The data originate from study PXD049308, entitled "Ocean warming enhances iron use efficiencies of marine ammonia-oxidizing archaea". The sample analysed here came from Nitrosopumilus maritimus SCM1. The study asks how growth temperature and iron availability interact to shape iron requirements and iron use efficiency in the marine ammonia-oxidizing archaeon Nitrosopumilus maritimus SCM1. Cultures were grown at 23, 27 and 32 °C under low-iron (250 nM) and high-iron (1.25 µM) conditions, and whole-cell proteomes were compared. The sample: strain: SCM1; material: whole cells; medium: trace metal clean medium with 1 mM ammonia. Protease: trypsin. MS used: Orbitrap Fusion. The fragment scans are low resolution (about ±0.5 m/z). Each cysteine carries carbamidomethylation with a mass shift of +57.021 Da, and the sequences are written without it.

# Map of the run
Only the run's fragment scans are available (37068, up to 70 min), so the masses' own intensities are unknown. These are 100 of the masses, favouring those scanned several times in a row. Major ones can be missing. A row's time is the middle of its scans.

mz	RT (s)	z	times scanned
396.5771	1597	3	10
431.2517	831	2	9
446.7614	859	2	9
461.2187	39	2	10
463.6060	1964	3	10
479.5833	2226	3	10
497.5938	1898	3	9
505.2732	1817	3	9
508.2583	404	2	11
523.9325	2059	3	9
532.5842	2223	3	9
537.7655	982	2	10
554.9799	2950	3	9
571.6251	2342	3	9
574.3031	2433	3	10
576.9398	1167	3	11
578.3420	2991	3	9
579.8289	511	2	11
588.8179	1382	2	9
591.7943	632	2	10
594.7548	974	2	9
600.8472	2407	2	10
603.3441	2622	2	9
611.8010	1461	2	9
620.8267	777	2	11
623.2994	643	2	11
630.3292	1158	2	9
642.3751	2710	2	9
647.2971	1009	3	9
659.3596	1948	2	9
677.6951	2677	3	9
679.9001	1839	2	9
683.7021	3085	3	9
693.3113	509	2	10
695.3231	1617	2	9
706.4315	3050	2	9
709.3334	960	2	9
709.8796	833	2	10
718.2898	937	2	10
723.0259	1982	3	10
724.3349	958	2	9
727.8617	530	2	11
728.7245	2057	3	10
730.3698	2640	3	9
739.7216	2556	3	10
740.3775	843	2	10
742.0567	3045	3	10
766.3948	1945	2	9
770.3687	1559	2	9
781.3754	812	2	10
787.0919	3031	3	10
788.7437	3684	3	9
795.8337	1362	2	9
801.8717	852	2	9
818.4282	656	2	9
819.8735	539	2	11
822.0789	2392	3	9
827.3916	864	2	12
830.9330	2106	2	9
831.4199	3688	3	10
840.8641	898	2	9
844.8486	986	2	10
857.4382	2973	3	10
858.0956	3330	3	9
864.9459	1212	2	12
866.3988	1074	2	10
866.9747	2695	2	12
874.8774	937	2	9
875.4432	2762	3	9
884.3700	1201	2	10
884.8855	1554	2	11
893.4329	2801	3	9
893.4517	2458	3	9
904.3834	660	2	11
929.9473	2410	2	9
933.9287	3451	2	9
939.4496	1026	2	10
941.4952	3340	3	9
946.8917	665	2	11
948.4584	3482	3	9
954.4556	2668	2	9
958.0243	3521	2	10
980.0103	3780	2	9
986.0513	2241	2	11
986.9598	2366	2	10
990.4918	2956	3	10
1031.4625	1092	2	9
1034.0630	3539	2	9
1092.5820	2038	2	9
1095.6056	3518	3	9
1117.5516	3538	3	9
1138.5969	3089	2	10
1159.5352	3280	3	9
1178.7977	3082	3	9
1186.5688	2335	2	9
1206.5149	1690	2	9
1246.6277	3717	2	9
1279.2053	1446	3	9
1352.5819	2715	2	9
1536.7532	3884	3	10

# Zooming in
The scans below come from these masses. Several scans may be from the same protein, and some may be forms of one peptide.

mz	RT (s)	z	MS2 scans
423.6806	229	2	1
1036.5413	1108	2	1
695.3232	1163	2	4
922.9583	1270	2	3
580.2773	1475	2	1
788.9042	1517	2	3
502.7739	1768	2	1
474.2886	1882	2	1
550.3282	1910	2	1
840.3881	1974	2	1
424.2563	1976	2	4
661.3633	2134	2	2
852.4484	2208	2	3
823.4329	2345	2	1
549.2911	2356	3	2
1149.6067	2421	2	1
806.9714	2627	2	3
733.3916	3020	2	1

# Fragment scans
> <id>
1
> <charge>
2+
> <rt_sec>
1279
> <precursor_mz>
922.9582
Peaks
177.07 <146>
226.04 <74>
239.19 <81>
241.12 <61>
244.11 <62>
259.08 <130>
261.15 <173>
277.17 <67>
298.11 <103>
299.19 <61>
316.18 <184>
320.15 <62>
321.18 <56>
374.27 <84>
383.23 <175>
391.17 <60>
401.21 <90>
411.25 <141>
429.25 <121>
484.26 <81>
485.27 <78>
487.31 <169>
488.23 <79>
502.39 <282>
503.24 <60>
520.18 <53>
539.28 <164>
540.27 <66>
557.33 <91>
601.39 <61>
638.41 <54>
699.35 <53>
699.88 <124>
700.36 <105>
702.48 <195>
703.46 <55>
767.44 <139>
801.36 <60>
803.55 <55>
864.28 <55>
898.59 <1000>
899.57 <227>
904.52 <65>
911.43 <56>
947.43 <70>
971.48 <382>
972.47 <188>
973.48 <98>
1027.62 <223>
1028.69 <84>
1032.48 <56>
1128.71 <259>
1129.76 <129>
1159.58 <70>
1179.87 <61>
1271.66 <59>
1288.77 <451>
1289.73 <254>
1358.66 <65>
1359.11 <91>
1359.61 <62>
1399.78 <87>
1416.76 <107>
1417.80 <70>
Annotated peaks:
ion	m/z
y2	261.15
y3	374.27
y4	502.39
y5	601.39
y6	702.48
y8	898.59
y9	1027.62
y10	1128.71
y11	1288.77
y12	1416.76
b2	259.08
b3	316.18
b4	429.25
b5	557.33
b8	947.43
y2-NH3	244.11
y4-H2O	484.26
y11-NH3	1271.66
y12-NH3	1399.78
y12-H2O++	699.88
b2-H2O	241.12
b3-H2O	298.11
b4-H2O	411.25
b5-H2O	539.28
b6-H2O	699.35
b6-NH3	700.36
b7-NH3	801.36
a4	401.21
y4 13C	503.24
y6 13C	703.46
y8 13C	899.57
y9 13C	1028.69
y10 13C	1129.76
y11 13C	1289.73
y12 13C	1417.80
Sequences that fit:
#1 EEGLQCTEPVTVQINK - 99%
From: Membrane protein-like protein (Nmar_0620, A9A387)

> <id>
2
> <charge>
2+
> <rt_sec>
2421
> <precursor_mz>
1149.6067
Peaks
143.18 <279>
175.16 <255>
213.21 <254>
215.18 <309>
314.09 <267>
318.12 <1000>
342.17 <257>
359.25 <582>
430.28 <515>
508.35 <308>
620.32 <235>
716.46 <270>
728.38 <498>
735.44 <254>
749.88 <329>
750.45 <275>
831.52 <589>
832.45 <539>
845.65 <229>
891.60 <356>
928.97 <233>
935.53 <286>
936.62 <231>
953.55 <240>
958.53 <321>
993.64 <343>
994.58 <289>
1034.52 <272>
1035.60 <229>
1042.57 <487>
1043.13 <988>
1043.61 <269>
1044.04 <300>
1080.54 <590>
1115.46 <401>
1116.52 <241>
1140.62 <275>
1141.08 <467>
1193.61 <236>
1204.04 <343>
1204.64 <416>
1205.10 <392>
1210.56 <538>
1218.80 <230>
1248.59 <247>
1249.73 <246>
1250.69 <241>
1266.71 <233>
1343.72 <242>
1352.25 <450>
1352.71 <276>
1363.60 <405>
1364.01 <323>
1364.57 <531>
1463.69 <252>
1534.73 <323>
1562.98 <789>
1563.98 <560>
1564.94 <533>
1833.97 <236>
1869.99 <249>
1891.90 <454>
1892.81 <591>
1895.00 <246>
Annotated peaks:
ion	m/z
y9	1080.54
y10	1193.61
y16	1869.99
y16++	935.53
y18++	1042.57
b2	215.18
b11	1218.80
b17	1895.00
b5-H2O	508.35
precursor-H2O++	1140.62
Sequences that fit:
#1 TLITPSEIHILTFGNEQEQK - 90%
From: Uncharacterized protein (Nmar_1475, A9A4R7)

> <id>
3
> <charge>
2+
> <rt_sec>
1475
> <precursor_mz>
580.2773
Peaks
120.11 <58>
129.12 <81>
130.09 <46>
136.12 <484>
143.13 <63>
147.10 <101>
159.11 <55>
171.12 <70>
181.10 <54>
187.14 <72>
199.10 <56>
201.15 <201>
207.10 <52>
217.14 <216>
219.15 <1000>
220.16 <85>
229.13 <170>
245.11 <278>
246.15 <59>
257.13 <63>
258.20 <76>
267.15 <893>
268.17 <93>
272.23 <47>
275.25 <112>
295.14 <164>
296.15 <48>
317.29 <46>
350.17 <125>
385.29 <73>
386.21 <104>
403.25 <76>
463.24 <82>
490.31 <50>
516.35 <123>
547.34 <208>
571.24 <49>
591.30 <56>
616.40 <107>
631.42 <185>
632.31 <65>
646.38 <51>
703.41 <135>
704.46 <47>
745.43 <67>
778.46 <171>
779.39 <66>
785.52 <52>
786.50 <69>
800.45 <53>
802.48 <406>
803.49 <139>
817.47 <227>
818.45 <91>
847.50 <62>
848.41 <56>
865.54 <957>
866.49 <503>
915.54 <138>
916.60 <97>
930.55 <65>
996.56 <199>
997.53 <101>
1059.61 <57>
Annotated peaks:
ion	m/z
y1	147.10
y2	275.25
y3	403.25
y4	516.35
y5	631.42
y6	778.46
y7	865.54
y8	996.56
b2	295.14
y1-H2O	129.12
y2-H2O	257.13
y2-NH3	258.20
y3-H2O	385.29
y3-NH3	386.21
y7-H2O	847.50
a2	267.15
immonium F	120.11
y5 13C	632.31
y6 13C	779.39
y7 13C	866.49
y8 13C	997.53
Sequences that fit:
#1 YMSFDLQQK - 99%
From: Uncharacterized protein (Nmar_1475, A9A4R7)

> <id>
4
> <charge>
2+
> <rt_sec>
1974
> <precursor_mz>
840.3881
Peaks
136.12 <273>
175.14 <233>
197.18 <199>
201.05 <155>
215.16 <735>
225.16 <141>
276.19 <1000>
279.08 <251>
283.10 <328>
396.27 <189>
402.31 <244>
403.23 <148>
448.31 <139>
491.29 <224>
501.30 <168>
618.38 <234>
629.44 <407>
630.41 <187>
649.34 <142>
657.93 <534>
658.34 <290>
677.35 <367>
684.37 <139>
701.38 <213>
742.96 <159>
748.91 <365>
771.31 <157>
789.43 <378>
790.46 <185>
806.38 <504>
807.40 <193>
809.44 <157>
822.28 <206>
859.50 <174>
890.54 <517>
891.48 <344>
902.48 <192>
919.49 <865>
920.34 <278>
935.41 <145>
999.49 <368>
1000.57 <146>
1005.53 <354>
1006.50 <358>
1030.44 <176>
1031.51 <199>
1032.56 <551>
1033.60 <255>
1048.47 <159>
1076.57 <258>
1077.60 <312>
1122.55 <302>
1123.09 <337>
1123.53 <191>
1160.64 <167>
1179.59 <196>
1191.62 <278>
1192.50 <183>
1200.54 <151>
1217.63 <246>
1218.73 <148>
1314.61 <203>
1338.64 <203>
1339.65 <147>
Annotated peaks:
ion	m/z
y1	175.14
y4	491.29
y5	677.35
y6	806.38
y7	919.49
y8	1032.56
y9	1160.64
y10	1217.63
y11	1314.61
y11++	657.93
y12++	701.38
b2	279.08
y7-NH3	902.48
y10-NH3	1200.54
y6 13C	807.40
y7 13C	920.34
y8 13C	1033.60
y10 13C	1218.73
Sequences that fit:
#1 YDSPGQILEWDNSR - 99%
From: Propanoyl-CoA C-acyltransferase (Nmar_0841, A9A5M6)

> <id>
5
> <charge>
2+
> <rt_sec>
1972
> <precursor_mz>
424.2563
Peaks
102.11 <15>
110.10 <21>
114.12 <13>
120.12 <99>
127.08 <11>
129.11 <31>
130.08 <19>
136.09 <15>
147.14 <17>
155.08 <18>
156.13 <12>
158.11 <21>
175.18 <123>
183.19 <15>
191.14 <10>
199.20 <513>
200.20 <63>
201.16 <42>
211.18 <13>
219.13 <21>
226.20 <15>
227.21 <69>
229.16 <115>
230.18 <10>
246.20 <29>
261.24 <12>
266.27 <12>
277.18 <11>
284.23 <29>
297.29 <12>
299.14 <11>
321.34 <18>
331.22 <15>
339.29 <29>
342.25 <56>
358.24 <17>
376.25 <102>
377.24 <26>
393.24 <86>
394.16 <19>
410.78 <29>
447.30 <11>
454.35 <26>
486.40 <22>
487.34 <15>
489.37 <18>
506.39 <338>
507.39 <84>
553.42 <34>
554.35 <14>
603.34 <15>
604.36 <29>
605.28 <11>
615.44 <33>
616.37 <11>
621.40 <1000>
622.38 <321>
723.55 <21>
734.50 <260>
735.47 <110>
Annotated peaks:
ion	m/z
y1	175.18
y2	246.20
y3	393.24
y4	506.39
y5	621.40
y6	734.50
b2	227.21
b3	342.25
y1-NH3	158.11
y2-NH3	229.16
y3-NH3	376.25
y5-NH3	604.36
a2	199.20
immonium F	120.12
y3-NH3 13C	377.24
y3 13C	394.16
y4 13C	507.39
y5-NH3 13C	605.28
y5 13C	622.38
y6 13C	735.47
Sequences that fit:
#1 IIDLFAR - 99%
From: Membrane protein-like protein (Nmar_0620, A9A387)

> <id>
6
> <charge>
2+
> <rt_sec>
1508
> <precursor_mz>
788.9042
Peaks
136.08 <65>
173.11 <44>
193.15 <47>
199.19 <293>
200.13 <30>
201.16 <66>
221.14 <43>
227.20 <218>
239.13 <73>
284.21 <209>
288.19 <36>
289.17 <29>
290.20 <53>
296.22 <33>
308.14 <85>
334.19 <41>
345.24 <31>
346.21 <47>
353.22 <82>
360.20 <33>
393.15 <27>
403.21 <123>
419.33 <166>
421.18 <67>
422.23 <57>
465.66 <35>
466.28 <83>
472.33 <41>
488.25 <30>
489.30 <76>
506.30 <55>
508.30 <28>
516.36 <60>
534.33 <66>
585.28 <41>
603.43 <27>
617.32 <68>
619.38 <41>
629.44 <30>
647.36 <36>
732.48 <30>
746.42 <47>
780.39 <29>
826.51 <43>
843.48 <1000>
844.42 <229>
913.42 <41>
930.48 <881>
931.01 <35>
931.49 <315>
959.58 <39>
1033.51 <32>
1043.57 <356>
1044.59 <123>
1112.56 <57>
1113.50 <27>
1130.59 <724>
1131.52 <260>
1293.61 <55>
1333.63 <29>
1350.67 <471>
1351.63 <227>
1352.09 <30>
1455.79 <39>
Annotated peaks:
ion	m/z
y2	289.17
y3	360.20
y4	489.30
y5	617.32
y6	746.42
y7	843.48
y8	930.48
y9	1043.57
y10	1130.59
y11	1293.61
y12	1350.67
y13++	732.48
b2	227.20
b3	284.21
b5	534.33
y4-NH3	472.33
y7-NH3	826.51
y8-NH3	913.42
y10-H2O	1112.56
y12-NH3	1333.63
b5-H2O	516.36
b6-H2O	629.44
a2	199.19
a4	419.33
a5	506.30
a6	619.38
immonium Y	136.08
y7 13C	844.42
y9 13C	1044.59
y10 13C	1131.52
y12 13C	1351.63
Sequences that fit:
#1 ILGYSLSPEQEANR - 99%
From: Uncharacterized protein (Nmar_1475, A9A4R7)

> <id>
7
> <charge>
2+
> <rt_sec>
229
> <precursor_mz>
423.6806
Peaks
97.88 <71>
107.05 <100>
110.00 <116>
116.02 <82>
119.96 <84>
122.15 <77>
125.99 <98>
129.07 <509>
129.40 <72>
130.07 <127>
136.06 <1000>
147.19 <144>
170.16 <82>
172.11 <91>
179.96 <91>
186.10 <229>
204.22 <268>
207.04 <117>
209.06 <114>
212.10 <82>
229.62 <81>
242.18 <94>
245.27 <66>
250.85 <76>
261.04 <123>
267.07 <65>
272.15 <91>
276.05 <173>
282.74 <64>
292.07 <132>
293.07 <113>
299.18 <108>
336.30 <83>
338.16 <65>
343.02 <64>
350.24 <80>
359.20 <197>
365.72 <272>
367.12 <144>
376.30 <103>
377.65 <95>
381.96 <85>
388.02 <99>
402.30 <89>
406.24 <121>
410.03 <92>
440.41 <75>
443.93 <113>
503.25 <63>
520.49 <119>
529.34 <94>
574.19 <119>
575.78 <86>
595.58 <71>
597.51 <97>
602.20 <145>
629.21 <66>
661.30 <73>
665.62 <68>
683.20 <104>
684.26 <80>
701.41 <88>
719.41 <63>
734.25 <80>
Annotated peaks: nothing assigned
Sequences that fit: no confident match

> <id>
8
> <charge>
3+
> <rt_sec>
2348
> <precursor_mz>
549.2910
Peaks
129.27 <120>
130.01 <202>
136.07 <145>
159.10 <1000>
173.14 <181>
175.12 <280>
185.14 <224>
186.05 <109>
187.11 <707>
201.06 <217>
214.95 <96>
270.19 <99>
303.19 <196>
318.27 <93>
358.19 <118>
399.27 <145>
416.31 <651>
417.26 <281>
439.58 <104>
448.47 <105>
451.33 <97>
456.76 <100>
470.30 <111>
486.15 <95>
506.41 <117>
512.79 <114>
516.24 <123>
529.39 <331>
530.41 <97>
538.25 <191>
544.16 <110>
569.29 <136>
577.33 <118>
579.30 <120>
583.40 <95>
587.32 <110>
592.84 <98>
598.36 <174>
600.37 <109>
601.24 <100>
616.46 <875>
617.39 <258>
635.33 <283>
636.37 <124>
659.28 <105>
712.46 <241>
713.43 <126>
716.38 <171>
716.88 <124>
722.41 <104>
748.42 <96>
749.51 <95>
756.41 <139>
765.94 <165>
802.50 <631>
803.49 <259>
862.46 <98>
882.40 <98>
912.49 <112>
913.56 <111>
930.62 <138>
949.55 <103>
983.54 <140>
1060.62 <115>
Annotated peaks:
ion	m/z
y1	175.12
y2	303.19
y3	416.31
y4	529.39
y5	616.46
y6	802.50
y7	930.62
b2	187.11
b6	587.32
b7	716.38
y3-NH3	399.27
y5-H2O	598.36
b6-H2O	569.29
b5 or b9++	516.24
immonium W	159.10
y5 13C	617.39
y6 13C	803.49
Sequences that fit:
#1 SVIDTAEQWSILQR - 99%
From: Uncharacterized protein (Nmar_1475, A9A4R7)

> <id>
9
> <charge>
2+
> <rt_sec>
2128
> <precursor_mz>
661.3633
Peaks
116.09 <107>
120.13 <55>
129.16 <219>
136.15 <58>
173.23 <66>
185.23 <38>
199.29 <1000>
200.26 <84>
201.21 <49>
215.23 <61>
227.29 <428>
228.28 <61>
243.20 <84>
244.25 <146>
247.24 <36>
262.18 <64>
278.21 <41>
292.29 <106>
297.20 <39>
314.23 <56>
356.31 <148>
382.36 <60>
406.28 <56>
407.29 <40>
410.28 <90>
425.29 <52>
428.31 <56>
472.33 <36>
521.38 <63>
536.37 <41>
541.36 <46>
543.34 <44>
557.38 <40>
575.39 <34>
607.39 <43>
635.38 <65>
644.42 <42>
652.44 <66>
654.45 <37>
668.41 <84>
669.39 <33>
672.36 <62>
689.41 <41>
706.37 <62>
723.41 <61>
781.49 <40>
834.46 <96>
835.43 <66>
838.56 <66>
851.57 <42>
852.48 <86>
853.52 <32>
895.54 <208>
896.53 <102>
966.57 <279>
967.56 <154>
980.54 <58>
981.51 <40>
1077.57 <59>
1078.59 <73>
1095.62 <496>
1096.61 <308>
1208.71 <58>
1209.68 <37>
Annotated peaks:
ion	m/z
y1	116.09
y2	244.25
y3	407.29
y4	521.38
y5	668.41
y6	781.49
y7	838.56
y8	895.54
y9	966.57
y10	1095.62
y11	1208.71
b2	227.29
b3	356.31
b6	541.36
b7	654.45
y10-H2O	1077.57
b4-NH3	410.28
a2	199.29
precursor-H2O++	652.44
immonium F	120.13
immonium Y	136.15
y5 13C	669.39
y8 13C	896.53
y9 13C	967.56
y10 13C	1096.61
y11 13C	1209.68
Sequences that fit:
#1 IIEAGGLFNYKP - 99%
From: 3-isopropylmalate dehydratase, small subunit (Nmar_0421, A9A5B8)

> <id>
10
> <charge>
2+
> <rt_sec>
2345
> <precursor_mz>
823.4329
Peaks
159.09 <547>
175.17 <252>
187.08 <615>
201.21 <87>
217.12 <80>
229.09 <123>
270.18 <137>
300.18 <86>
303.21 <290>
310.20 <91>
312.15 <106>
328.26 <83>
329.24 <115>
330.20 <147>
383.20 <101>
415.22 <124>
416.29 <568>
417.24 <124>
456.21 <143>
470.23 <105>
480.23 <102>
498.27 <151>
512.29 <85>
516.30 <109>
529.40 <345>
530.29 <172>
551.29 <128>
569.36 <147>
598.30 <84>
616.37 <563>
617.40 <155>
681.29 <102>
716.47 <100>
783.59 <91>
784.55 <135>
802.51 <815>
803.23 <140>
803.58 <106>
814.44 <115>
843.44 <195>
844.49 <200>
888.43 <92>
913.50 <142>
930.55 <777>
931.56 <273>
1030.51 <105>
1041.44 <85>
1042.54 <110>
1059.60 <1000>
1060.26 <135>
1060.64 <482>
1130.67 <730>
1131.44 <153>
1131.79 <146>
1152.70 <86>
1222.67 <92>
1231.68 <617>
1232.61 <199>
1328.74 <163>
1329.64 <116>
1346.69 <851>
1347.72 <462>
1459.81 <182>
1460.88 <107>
The same neutral mass as scan 8, at another charge and at about the same time. The peaks in common include that scan's b7, y1, y2, y3, y4, y5, y6 and y7.
Annotated peaks:
ion	m/z
y1	175.17
y2	303.21
y3	416.29
y4	529.40
y5	616.37
y6	802.51
y7	930.55
y8	1059.60
y9	1130.67
y10	1231.68
y11	1346.69
y12	1459.81
b2	187.08
b3	300.18
b4	415.22
b5	516.30
b7	716.47
b8	844.49
b9	1030.51
y4-NH3	512.29
y6-H2O	784.55
y7-NH3	913.50
y8-NH3	1042.54
y11-H2O	1328.74
b5-H2O	498.27
b6-H2O	569.36
precursor-H2O++	814.44
immonium W	159.09
y3 13C	417.24
y5 13C	617.40
y7 13C	931.56
y10 13C	1232.61
y11 13C	1347.72
y12 13C	1460.88
Sequences that fit:
#1 SVIDTAEQWSILQR - 99%
From: Uncharacterized protein (Nmar_1475, A9A4R7)

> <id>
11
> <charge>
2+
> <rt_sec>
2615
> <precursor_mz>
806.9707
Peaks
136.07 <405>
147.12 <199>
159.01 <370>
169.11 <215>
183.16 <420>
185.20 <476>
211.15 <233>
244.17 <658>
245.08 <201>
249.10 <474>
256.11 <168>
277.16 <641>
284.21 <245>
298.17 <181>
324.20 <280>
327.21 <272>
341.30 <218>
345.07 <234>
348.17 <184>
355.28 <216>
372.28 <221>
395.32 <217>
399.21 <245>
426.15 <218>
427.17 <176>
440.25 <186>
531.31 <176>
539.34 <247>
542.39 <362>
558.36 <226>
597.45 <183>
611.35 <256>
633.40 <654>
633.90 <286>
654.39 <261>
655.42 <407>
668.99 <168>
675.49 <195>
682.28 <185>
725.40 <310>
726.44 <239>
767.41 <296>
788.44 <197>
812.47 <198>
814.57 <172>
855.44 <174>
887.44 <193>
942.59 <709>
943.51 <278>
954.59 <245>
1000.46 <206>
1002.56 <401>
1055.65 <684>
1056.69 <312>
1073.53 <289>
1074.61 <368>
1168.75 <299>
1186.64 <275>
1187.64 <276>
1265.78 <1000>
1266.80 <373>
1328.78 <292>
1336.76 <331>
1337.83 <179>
Annotated peaks:
ion	m/z
y1	147.12
y2	244.17
y3	372.28
y5	542.39
y6	655.42
y7	726.44
y8	855.44
y9	942.59
y10	1055.65
y11	1168.75
y12	1265.78
y12++	633.40
y13	1336.76
y13++	668.99
y14++	725.40
b2	277.16
b3	348.17
b5	558.36
b8	887.44
y3-NH3	355.28
a2	249.10
y9 13C	943.51
y10 13C	1056.69
y12 13C	1266.80
y13 13C	1337.83
Sequences that fit:
#1 YLAPILSEAIGIQPK - 99%
From: Propanoyl-CoA C-acyltransferase (Nmar_0841, A9A5M6)

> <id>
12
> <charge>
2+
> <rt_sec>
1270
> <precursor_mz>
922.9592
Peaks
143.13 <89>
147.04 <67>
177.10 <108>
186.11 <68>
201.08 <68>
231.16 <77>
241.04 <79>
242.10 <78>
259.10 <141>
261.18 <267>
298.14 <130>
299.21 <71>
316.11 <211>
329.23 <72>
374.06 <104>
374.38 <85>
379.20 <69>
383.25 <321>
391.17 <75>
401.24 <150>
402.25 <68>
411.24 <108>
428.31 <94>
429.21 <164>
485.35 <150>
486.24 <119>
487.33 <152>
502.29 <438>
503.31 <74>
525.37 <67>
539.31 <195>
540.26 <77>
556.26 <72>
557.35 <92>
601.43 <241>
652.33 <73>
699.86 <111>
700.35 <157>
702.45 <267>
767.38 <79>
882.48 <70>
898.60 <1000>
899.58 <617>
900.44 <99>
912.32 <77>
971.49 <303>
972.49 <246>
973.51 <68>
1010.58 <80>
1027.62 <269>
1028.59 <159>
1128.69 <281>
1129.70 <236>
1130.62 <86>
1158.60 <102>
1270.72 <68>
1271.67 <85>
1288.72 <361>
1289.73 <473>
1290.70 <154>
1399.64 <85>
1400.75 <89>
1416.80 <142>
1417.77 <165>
Same precursor as scan 1 and at about the same time. The peaks in common include that scan's y4, y5, y6, y8, y9, y10, y11 and y12.
Annotated peaks:
ion	m/z
y1	147.04
y2	261.18
y3	374.38
y4	502.29
y5	601.43
y6	702.45
y8	898.60
y9	1027.62
y10	1128.69
y11	1288.72
y12	1416.80
b2	259.10
b3	316.11
b4	429.21
b5	557.35
y4-NH3	485.35
y9-NH3	1010.58
y11-H2O	1270.72
y11-NH3	1271.67
y12-NH3	1399.64
y12-H2O++	699.86
b2-H2O	241.04
b3-H2O	298.14
b4-H2O	411.24
b5-H2O	539.31
b6-NH3	700.35
a2	231.16
a4	401.24
y4 13C	503.31
y8 13C	899.58
y9 13C	1028.59
y10 13C	1129.70
y12-NH3 13C	1400.75
Sequences that fit:
#1 EEGLQCTEPVTVQINK - 99%
From: Membrane protein-like protein (Nmar_0620, A9A387)

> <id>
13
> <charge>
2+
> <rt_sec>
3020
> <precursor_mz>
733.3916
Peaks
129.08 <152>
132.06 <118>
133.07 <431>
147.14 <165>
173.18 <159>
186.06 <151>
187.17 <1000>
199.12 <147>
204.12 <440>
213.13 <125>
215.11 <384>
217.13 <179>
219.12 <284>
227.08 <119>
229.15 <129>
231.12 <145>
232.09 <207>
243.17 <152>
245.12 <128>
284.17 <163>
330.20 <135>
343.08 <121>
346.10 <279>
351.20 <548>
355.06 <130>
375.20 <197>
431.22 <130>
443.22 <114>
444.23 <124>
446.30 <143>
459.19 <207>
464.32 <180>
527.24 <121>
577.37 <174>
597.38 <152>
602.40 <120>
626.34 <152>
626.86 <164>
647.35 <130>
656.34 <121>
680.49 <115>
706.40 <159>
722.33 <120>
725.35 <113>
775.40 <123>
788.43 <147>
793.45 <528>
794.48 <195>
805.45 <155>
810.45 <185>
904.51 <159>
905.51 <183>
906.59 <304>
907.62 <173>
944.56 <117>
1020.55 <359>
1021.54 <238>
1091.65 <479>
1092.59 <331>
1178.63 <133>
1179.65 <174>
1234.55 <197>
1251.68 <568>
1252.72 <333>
Annotated peaks:
ion	m/z
y1	147.14
y2	204.12
y3	351.20
y4	464.32
y5	577.37
y6	706.40
y7	793.45
y8	906.59
y9	1020.55
y10	1091.65
y11	1251.68
y11++	626.34
b2	215.11
b3	375.20
y1-H2O	129.08
y2-H2O	186.06
y7-H2O	775.40
b6-NH3	656.34
a2	187.17
b4 or y4-H2O	446.30
y7 13C	794.48
y8 13C	907.62
y9 13C	1021.54
y10 13C	1092.59
y11 13C	1252.72
Sequences that fit:
#1 TLCANISELIFGK - 99%
From: Uncharacterized protein (Nmar_1475, A9A4R7)

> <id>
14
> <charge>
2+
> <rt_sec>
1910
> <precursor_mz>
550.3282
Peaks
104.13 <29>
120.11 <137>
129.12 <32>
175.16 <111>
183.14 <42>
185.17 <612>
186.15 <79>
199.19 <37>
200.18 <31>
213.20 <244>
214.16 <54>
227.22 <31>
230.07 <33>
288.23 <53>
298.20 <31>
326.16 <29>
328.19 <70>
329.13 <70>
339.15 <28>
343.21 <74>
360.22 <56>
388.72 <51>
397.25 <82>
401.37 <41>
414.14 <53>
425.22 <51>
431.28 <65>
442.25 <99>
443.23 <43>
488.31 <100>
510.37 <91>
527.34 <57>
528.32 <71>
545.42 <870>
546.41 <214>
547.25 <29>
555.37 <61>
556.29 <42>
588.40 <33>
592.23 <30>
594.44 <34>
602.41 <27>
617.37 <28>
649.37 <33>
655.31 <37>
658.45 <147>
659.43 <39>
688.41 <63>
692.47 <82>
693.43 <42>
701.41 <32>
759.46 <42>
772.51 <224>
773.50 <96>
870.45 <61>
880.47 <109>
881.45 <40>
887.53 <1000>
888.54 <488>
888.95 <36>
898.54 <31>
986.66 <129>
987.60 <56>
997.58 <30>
Annotated peaks:
ion	m/z
y1	175.16
y2	288.23
y3	401.37
y4	488.31
y5	545.42
y6	658.45
y7	772.51
y8	887.53
y9	986.66
b2	213.20
b3	328.19
b4	442.25
b5	555.37
y5-NH3	528.32
y8-NH3	870.45
b4-NH3	425.22
b6-H2O	594.44
a2	185.17
y5 13C	546.41
y6 13C	659.43
y7 13C	773.50
y8 13C	888.54
y9 13C	987.60
Sequences that fit:
#1 LVDNIGSILR - 99%
From: Uncharacterized protein (Nmar_1475, A9A4R7)

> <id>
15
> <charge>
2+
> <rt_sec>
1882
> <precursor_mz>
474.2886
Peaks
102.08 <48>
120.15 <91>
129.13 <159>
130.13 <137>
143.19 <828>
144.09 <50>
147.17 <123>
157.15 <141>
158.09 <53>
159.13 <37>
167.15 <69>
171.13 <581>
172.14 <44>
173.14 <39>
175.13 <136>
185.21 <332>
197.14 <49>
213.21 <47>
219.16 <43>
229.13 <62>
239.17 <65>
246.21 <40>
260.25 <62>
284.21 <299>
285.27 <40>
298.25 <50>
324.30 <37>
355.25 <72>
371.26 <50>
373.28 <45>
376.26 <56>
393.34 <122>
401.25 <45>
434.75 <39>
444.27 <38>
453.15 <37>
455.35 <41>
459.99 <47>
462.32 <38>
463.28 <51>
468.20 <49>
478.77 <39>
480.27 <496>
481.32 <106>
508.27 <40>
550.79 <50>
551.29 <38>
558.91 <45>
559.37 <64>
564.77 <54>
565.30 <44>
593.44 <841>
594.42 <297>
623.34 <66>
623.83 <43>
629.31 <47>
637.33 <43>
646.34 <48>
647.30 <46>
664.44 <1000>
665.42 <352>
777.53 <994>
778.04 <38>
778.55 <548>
Annotated peaks:
ion	m/z
y1	175.13
y2	246.21
y3	393.34
y4	480.27
y5	593.44
y6	664.44
y7	777.53
b2	171.13
b3	284.21
b4	355.25
y1-H2O	157.15
y2-NH3	229.13
y3-NH3	376.26
y4-H2O	462.32
y4-NH3	463.28
y6-H2O	646.34
a2	143.19
immonium F	120.15
y4 13C	481.32
y5 13C	594.42
y6 13C	665.42
Sequences that fit:
#1 AVLALSFAR - 99%
From: 3-isopropylmalate dehydratase, small subunit (Nmar_0421, A9A5B8)

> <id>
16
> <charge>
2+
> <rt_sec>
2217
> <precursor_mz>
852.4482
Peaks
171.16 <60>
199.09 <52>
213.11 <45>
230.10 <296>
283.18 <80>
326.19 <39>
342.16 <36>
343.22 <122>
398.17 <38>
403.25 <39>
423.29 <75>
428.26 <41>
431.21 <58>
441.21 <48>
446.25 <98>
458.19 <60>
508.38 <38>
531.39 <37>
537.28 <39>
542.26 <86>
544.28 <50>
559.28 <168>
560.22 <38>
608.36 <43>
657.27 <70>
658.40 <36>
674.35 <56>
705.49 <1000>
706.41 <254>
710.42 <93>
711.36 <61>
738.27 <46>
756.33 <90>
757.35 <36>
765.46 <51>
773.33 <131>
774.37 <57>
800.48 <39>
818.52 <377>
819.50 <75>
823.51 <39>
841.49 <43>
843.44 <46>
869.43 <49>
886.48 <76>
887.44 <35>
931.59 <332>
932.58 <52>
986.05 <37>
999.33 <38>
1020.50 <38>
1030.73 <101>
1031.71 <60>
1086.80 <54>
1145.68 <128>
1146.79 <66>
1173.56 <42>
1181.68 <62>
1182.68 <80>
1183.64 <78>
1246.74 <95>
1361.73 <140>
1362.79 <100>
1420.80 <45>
Annotated peaks:
ion	m/z
y3	423.29
y5	608.36
y6	705.49
y7	818.52
y8	931.59
y9	1030.73
y10	1145.68
y11	1246.74
y12	1361.73
b2	230.10
b3	343.22
b4	458.19
b5	559.28
b6	674.35
b7	773.33
b8	886.48
y7-H2O	800.48
b2-NH3	213.11
b3-NH3	326.19
b4-NH3	441.21
b5-NH3	542.26
b6-NH3	657.27
b7-NH3	756.33
b8-NH3	869.43
a5	531.39
precursor-H2O++	843.44
b5 13C	560.22
b6-NH3 13C	658.40
y6 13C	706.41
b7-NH3 13C	757.35
b7 13C	774.37
y7 13C	819.50
b8 13C	887.44
y8 13C	932.58
y9 13C	1031.71
y10 13C	1146.79
y12 13C	1362.79
Sequences that fit:
#1 DNIDTDVIIPGQYLK - 99%
From: 3-isopropylmalate dehydratase, small subunit (Nmar_0421, A9A5B8)

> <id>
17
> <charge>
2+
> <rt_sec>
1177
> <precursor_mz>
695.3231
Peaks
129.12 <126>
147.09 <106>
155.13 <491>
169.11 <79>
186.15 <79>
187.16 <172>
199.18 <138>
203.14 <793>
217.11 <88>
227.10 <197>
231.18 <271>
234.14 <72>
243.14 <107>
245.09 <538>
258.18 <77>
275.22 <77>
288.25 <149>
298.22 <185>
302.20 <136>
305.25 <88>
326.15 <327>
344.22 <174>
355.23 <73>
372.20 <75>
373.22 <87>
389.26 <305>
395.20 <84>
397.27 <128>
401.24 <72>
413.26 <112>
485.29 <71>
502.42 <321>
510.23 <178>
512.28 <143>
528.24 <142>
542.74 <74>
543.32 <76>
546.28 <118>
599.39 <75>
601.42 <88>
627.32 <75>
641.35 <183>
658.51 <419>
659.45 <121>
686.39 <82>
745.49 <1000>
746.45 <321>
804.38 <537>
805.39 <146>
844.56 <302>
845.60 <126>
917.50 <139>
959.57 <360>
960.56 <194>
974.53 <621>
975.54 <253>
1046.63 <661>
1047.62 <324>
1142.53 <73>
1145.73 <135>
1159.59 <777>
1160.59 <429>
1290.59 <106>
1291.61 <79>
Annotated peaks:
ion	m/z
y1	147.09
y2	234.14
y3	397.27
y4	512.28
y5	641.35
y6	804.38
y7	917.50
y8	974.53
y10	1159.59
y11	1290.59
b2	231.18
b3	288.25
y1-H2O	129.12
y2-NH3	217.11
y9-H2O++	542.74
y10-NH3	1142.53
a2	203.14
precursor-H2O++	686.39
y6 13C	805.39
y8 13C	975.54
y10 13C	1160.59
y11 13C	1291.61
Sequences that fit:
#1 VMGQGIYEDYSK - 99%
From: Membrane protein-like protein (Nmar_0620, A9A387)

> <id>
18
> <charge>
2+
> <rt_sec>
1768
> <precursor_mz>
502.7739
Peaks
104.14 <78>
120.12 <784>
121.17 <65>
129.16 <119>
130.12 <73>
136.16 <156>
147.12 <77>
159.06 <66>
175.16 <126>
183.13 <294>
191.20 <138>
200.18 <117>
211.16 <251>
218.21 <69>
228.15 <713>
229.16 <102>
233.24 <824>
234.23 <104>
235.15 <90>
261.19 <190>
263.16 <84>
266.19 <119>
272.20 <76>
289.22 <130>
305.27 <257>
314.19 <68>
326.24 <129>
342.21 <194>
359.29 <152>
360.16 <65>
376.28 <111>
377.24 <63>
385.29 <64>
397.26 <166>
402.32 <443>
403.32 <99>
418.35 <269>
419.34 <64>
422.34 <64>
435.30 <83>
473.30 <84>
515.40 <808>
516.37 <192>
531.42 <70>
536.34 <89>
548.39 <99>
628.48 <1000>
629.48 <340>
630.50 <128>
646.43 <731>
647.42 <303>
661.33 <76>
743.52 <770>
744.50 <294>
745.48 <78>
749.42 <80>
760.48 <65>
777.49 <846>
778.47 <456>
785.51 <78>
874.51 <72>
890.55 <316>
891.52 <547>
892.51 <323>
Annotated peaks:
ion	m/z
y1	175.16
y2	289.22
y3	402.32
y4	515.40
y5	646.43
y6	777.49
y7	891.52
b2	228.15
b3	359.29
y2-NH3	272.20
y3-NH3	385.29
y6-NH3	760.48
y7-NH3	874.51
b2-NH3	211.16
b3-NH3	342.21
b4-NH3	473.30
a2	200.18
immonium M	104.14
y3 13C	403.32
y4 13C	516.37
y5 13C	647.42
y6 13C	778.47
y7 13C	892.51
Sequences that fit:
#1 LNMMLLNR - 99%
From: Uncharacterized protein (Nmar_1475, A9A4R7)

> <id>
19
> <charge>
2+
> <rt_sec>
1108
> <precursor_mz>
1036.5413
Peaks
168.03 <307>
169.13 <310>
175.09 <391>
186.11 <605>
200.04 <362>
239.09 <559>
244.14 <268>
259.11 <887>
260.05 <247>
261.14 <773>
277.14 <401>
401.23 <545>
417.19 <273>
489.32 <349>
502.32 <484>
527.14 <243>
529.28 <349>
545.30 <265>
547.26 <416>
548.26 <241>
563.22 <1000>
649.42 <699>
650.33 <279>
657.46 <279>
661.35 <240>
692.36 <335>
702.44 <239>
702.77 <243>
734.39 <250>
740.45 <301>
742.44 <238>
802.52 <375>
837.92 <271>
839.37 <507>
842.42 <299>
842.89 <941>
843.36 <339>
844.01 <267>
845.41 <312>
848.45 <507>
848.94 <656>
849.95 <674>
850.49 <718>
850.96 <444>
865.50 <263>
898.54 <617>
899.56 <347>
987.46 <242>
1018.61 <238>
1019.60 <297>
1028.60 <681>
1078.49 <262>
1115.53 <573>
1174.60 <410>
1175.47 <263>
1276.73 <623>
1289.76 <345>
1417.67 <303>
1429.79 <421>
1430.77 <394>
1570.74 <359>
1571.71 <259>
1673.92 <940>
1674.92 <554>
Relative to scan 12, this peptide measures about 227.16 Da heavier. Shared peaks include scan 12's y2, y4, y6 and y8.
Annotated peaks:
ion	m/z
y2	261.14
y4	502.32
y6	702.44
y8	898.54
y17++	987.46
b10	1174.60
b14	1570.74
y2-NH3	244.14
a2	200.04
y8 13C	899.56
b10 13C	1175.47
b14 13C	1571.71
Sequences that fit:
#1 VKEEGLQCTEPVTVQINK - 90%
From: Membrane protein-like protein (Nmar_0620, A9A387)

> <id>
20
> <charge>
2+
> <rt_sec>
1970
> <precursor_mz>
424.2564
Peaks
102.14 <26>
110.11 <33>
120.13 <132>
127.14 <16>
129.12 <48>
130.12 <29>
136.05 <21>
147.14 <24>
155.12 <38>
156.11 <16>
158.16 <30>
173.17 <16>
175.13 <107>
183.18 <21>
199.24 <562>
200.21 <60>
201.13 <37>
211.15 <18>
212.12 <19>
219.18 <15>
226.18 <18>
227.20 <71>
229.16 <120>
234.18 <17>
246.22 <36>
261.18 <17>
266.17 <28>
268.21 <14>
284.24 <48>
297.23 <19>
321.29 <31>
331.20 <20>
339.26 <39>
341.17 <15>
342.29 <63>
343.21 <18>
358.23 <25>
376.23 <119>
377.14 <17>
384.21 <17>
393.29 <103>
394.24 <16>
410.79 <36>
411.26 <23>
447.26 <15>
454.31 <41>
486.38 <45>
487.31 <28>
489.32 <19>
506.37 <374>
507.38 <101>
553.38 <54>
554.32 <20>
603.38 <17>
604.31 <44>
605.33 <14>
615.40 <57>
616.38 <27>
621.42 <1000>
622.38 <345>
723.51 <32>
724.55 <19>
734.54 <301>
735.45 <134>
The same precursor as scan 5 and at about the same time. Recurring here: that scan's b2, b3, y1, y2, y3, y4, y5 and y6.
Annotated peaks:
ion	m/z
y1	175.13
y2	246.22
y3	393.29
y4	506.37
y5	621.42
y6	734.54
b2	227.20
b3	342.29
y1-NH3	158.16
y2-NH3	229.16
y3-NH3	376.23
y5-NH3	604.31
a2	199.24
immonium F	120.13
y3-NH3 13C	377.14
y3 13C	394.24
y4 13C	507.38
y5-NH3 13C	605.33
y5 13C	622.38
y6 13C	735.45
Sequences that fit:
#1 IIDLFAR - 99%
From: Membrane protein-like protein (Nmar_0620, A9A387)

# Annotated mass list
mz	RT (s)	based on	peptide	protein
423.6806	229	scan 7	unlabelled	-
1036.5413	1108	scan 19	VKEEGLQCTEPVTVQINK	Membrane protein-like protein (A9A387)
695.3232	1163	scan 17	VMGQGIYEDYSK	Membrane protein-like protein (A9A387)
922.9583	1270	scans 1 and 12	EEGLQCTEPVTVQINK	Membrane protein-like protein (A9A387)
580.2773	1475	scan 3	YMSFDLQQK	Uncharacterized protein (A9A4R7)
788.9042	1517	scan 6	ILGYSLSPEQEANR	Uncharacterized protein (A9A4R7)
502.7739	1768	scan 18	LNMMLLNR	Uncharacterized protein (A9A4R7)
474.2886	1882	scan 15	AVLALSFAR	3-isopropylmalate dehydratase, small subunit (A9A5B8)
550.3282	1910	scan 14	LVDNIGSILR	Uncharacterized protein (A9A4R7)
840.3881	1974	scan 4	YDSPGQILEWDNSR	Propanoyl-CoA C-acyltransferase (A9A5M6)
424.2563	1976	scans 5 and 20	IIDLFAR	Membrane protein-like protein (A9A387)
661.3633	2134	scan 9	IIEAGGLFNYKP	3-isopropylmalate dehydratase, small subunit (A9A5B8)
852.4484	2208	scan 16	DNIDTDVIIPGQYLK	3-isopropylmalate dehydratase, small subunit (A9A5B8)
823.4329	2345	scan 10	SVIDTAEQWSILQR	Uncharacterized protein (A9A4R7)
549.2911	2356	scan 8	SVIDTAEQWSILQR	Uncharacterized protein (A9A4R7)
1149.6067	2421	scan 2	TLITPSEIHILTFGNEQEQK	Uncharacterized protein (A9A4R7)
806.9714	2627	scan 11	YLAPILSEAIGIQPK	Propanoyl-CoA C-acyltransferase (A9A5M6)
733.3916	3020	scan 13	TLCANISELIFGK	Uncharacterized protein (A9A4R7)

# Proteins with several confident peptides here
- Scans 1, 5, 12, 17, 19 and 20: 4 peptides of Membrane protein-like protein (Nmar_0620, A9A387). These scans cover residues 314-331, 469-475 and 544-555 of its 581 residues.
- Scans 2, 3, 6, 8, 10, 13, 14 and 18: 7 peptides of Uncharacterized protein (Nmar_1475, A9A4R7). These scans cover residues 62-70, 149-161, 331-344, 386-393, 522-531, 560-573 and 610-629 of its 660 residues.
- Scans 4 and 11: 2 peptides of Propanoyl-CoA C-acyltransferase (Nmar_0841, A9A5M6). These scans cover residues 59-73 and 112-125 of its 371 residues.
- Scans 9, 15 and 16: 3 peptides of 3-isopropylmalate dehydratase, small subunit (Nmar_0421, A9A5B8). These scans cover residues 11-25, 80-88 and 149-160 of its 160 residues.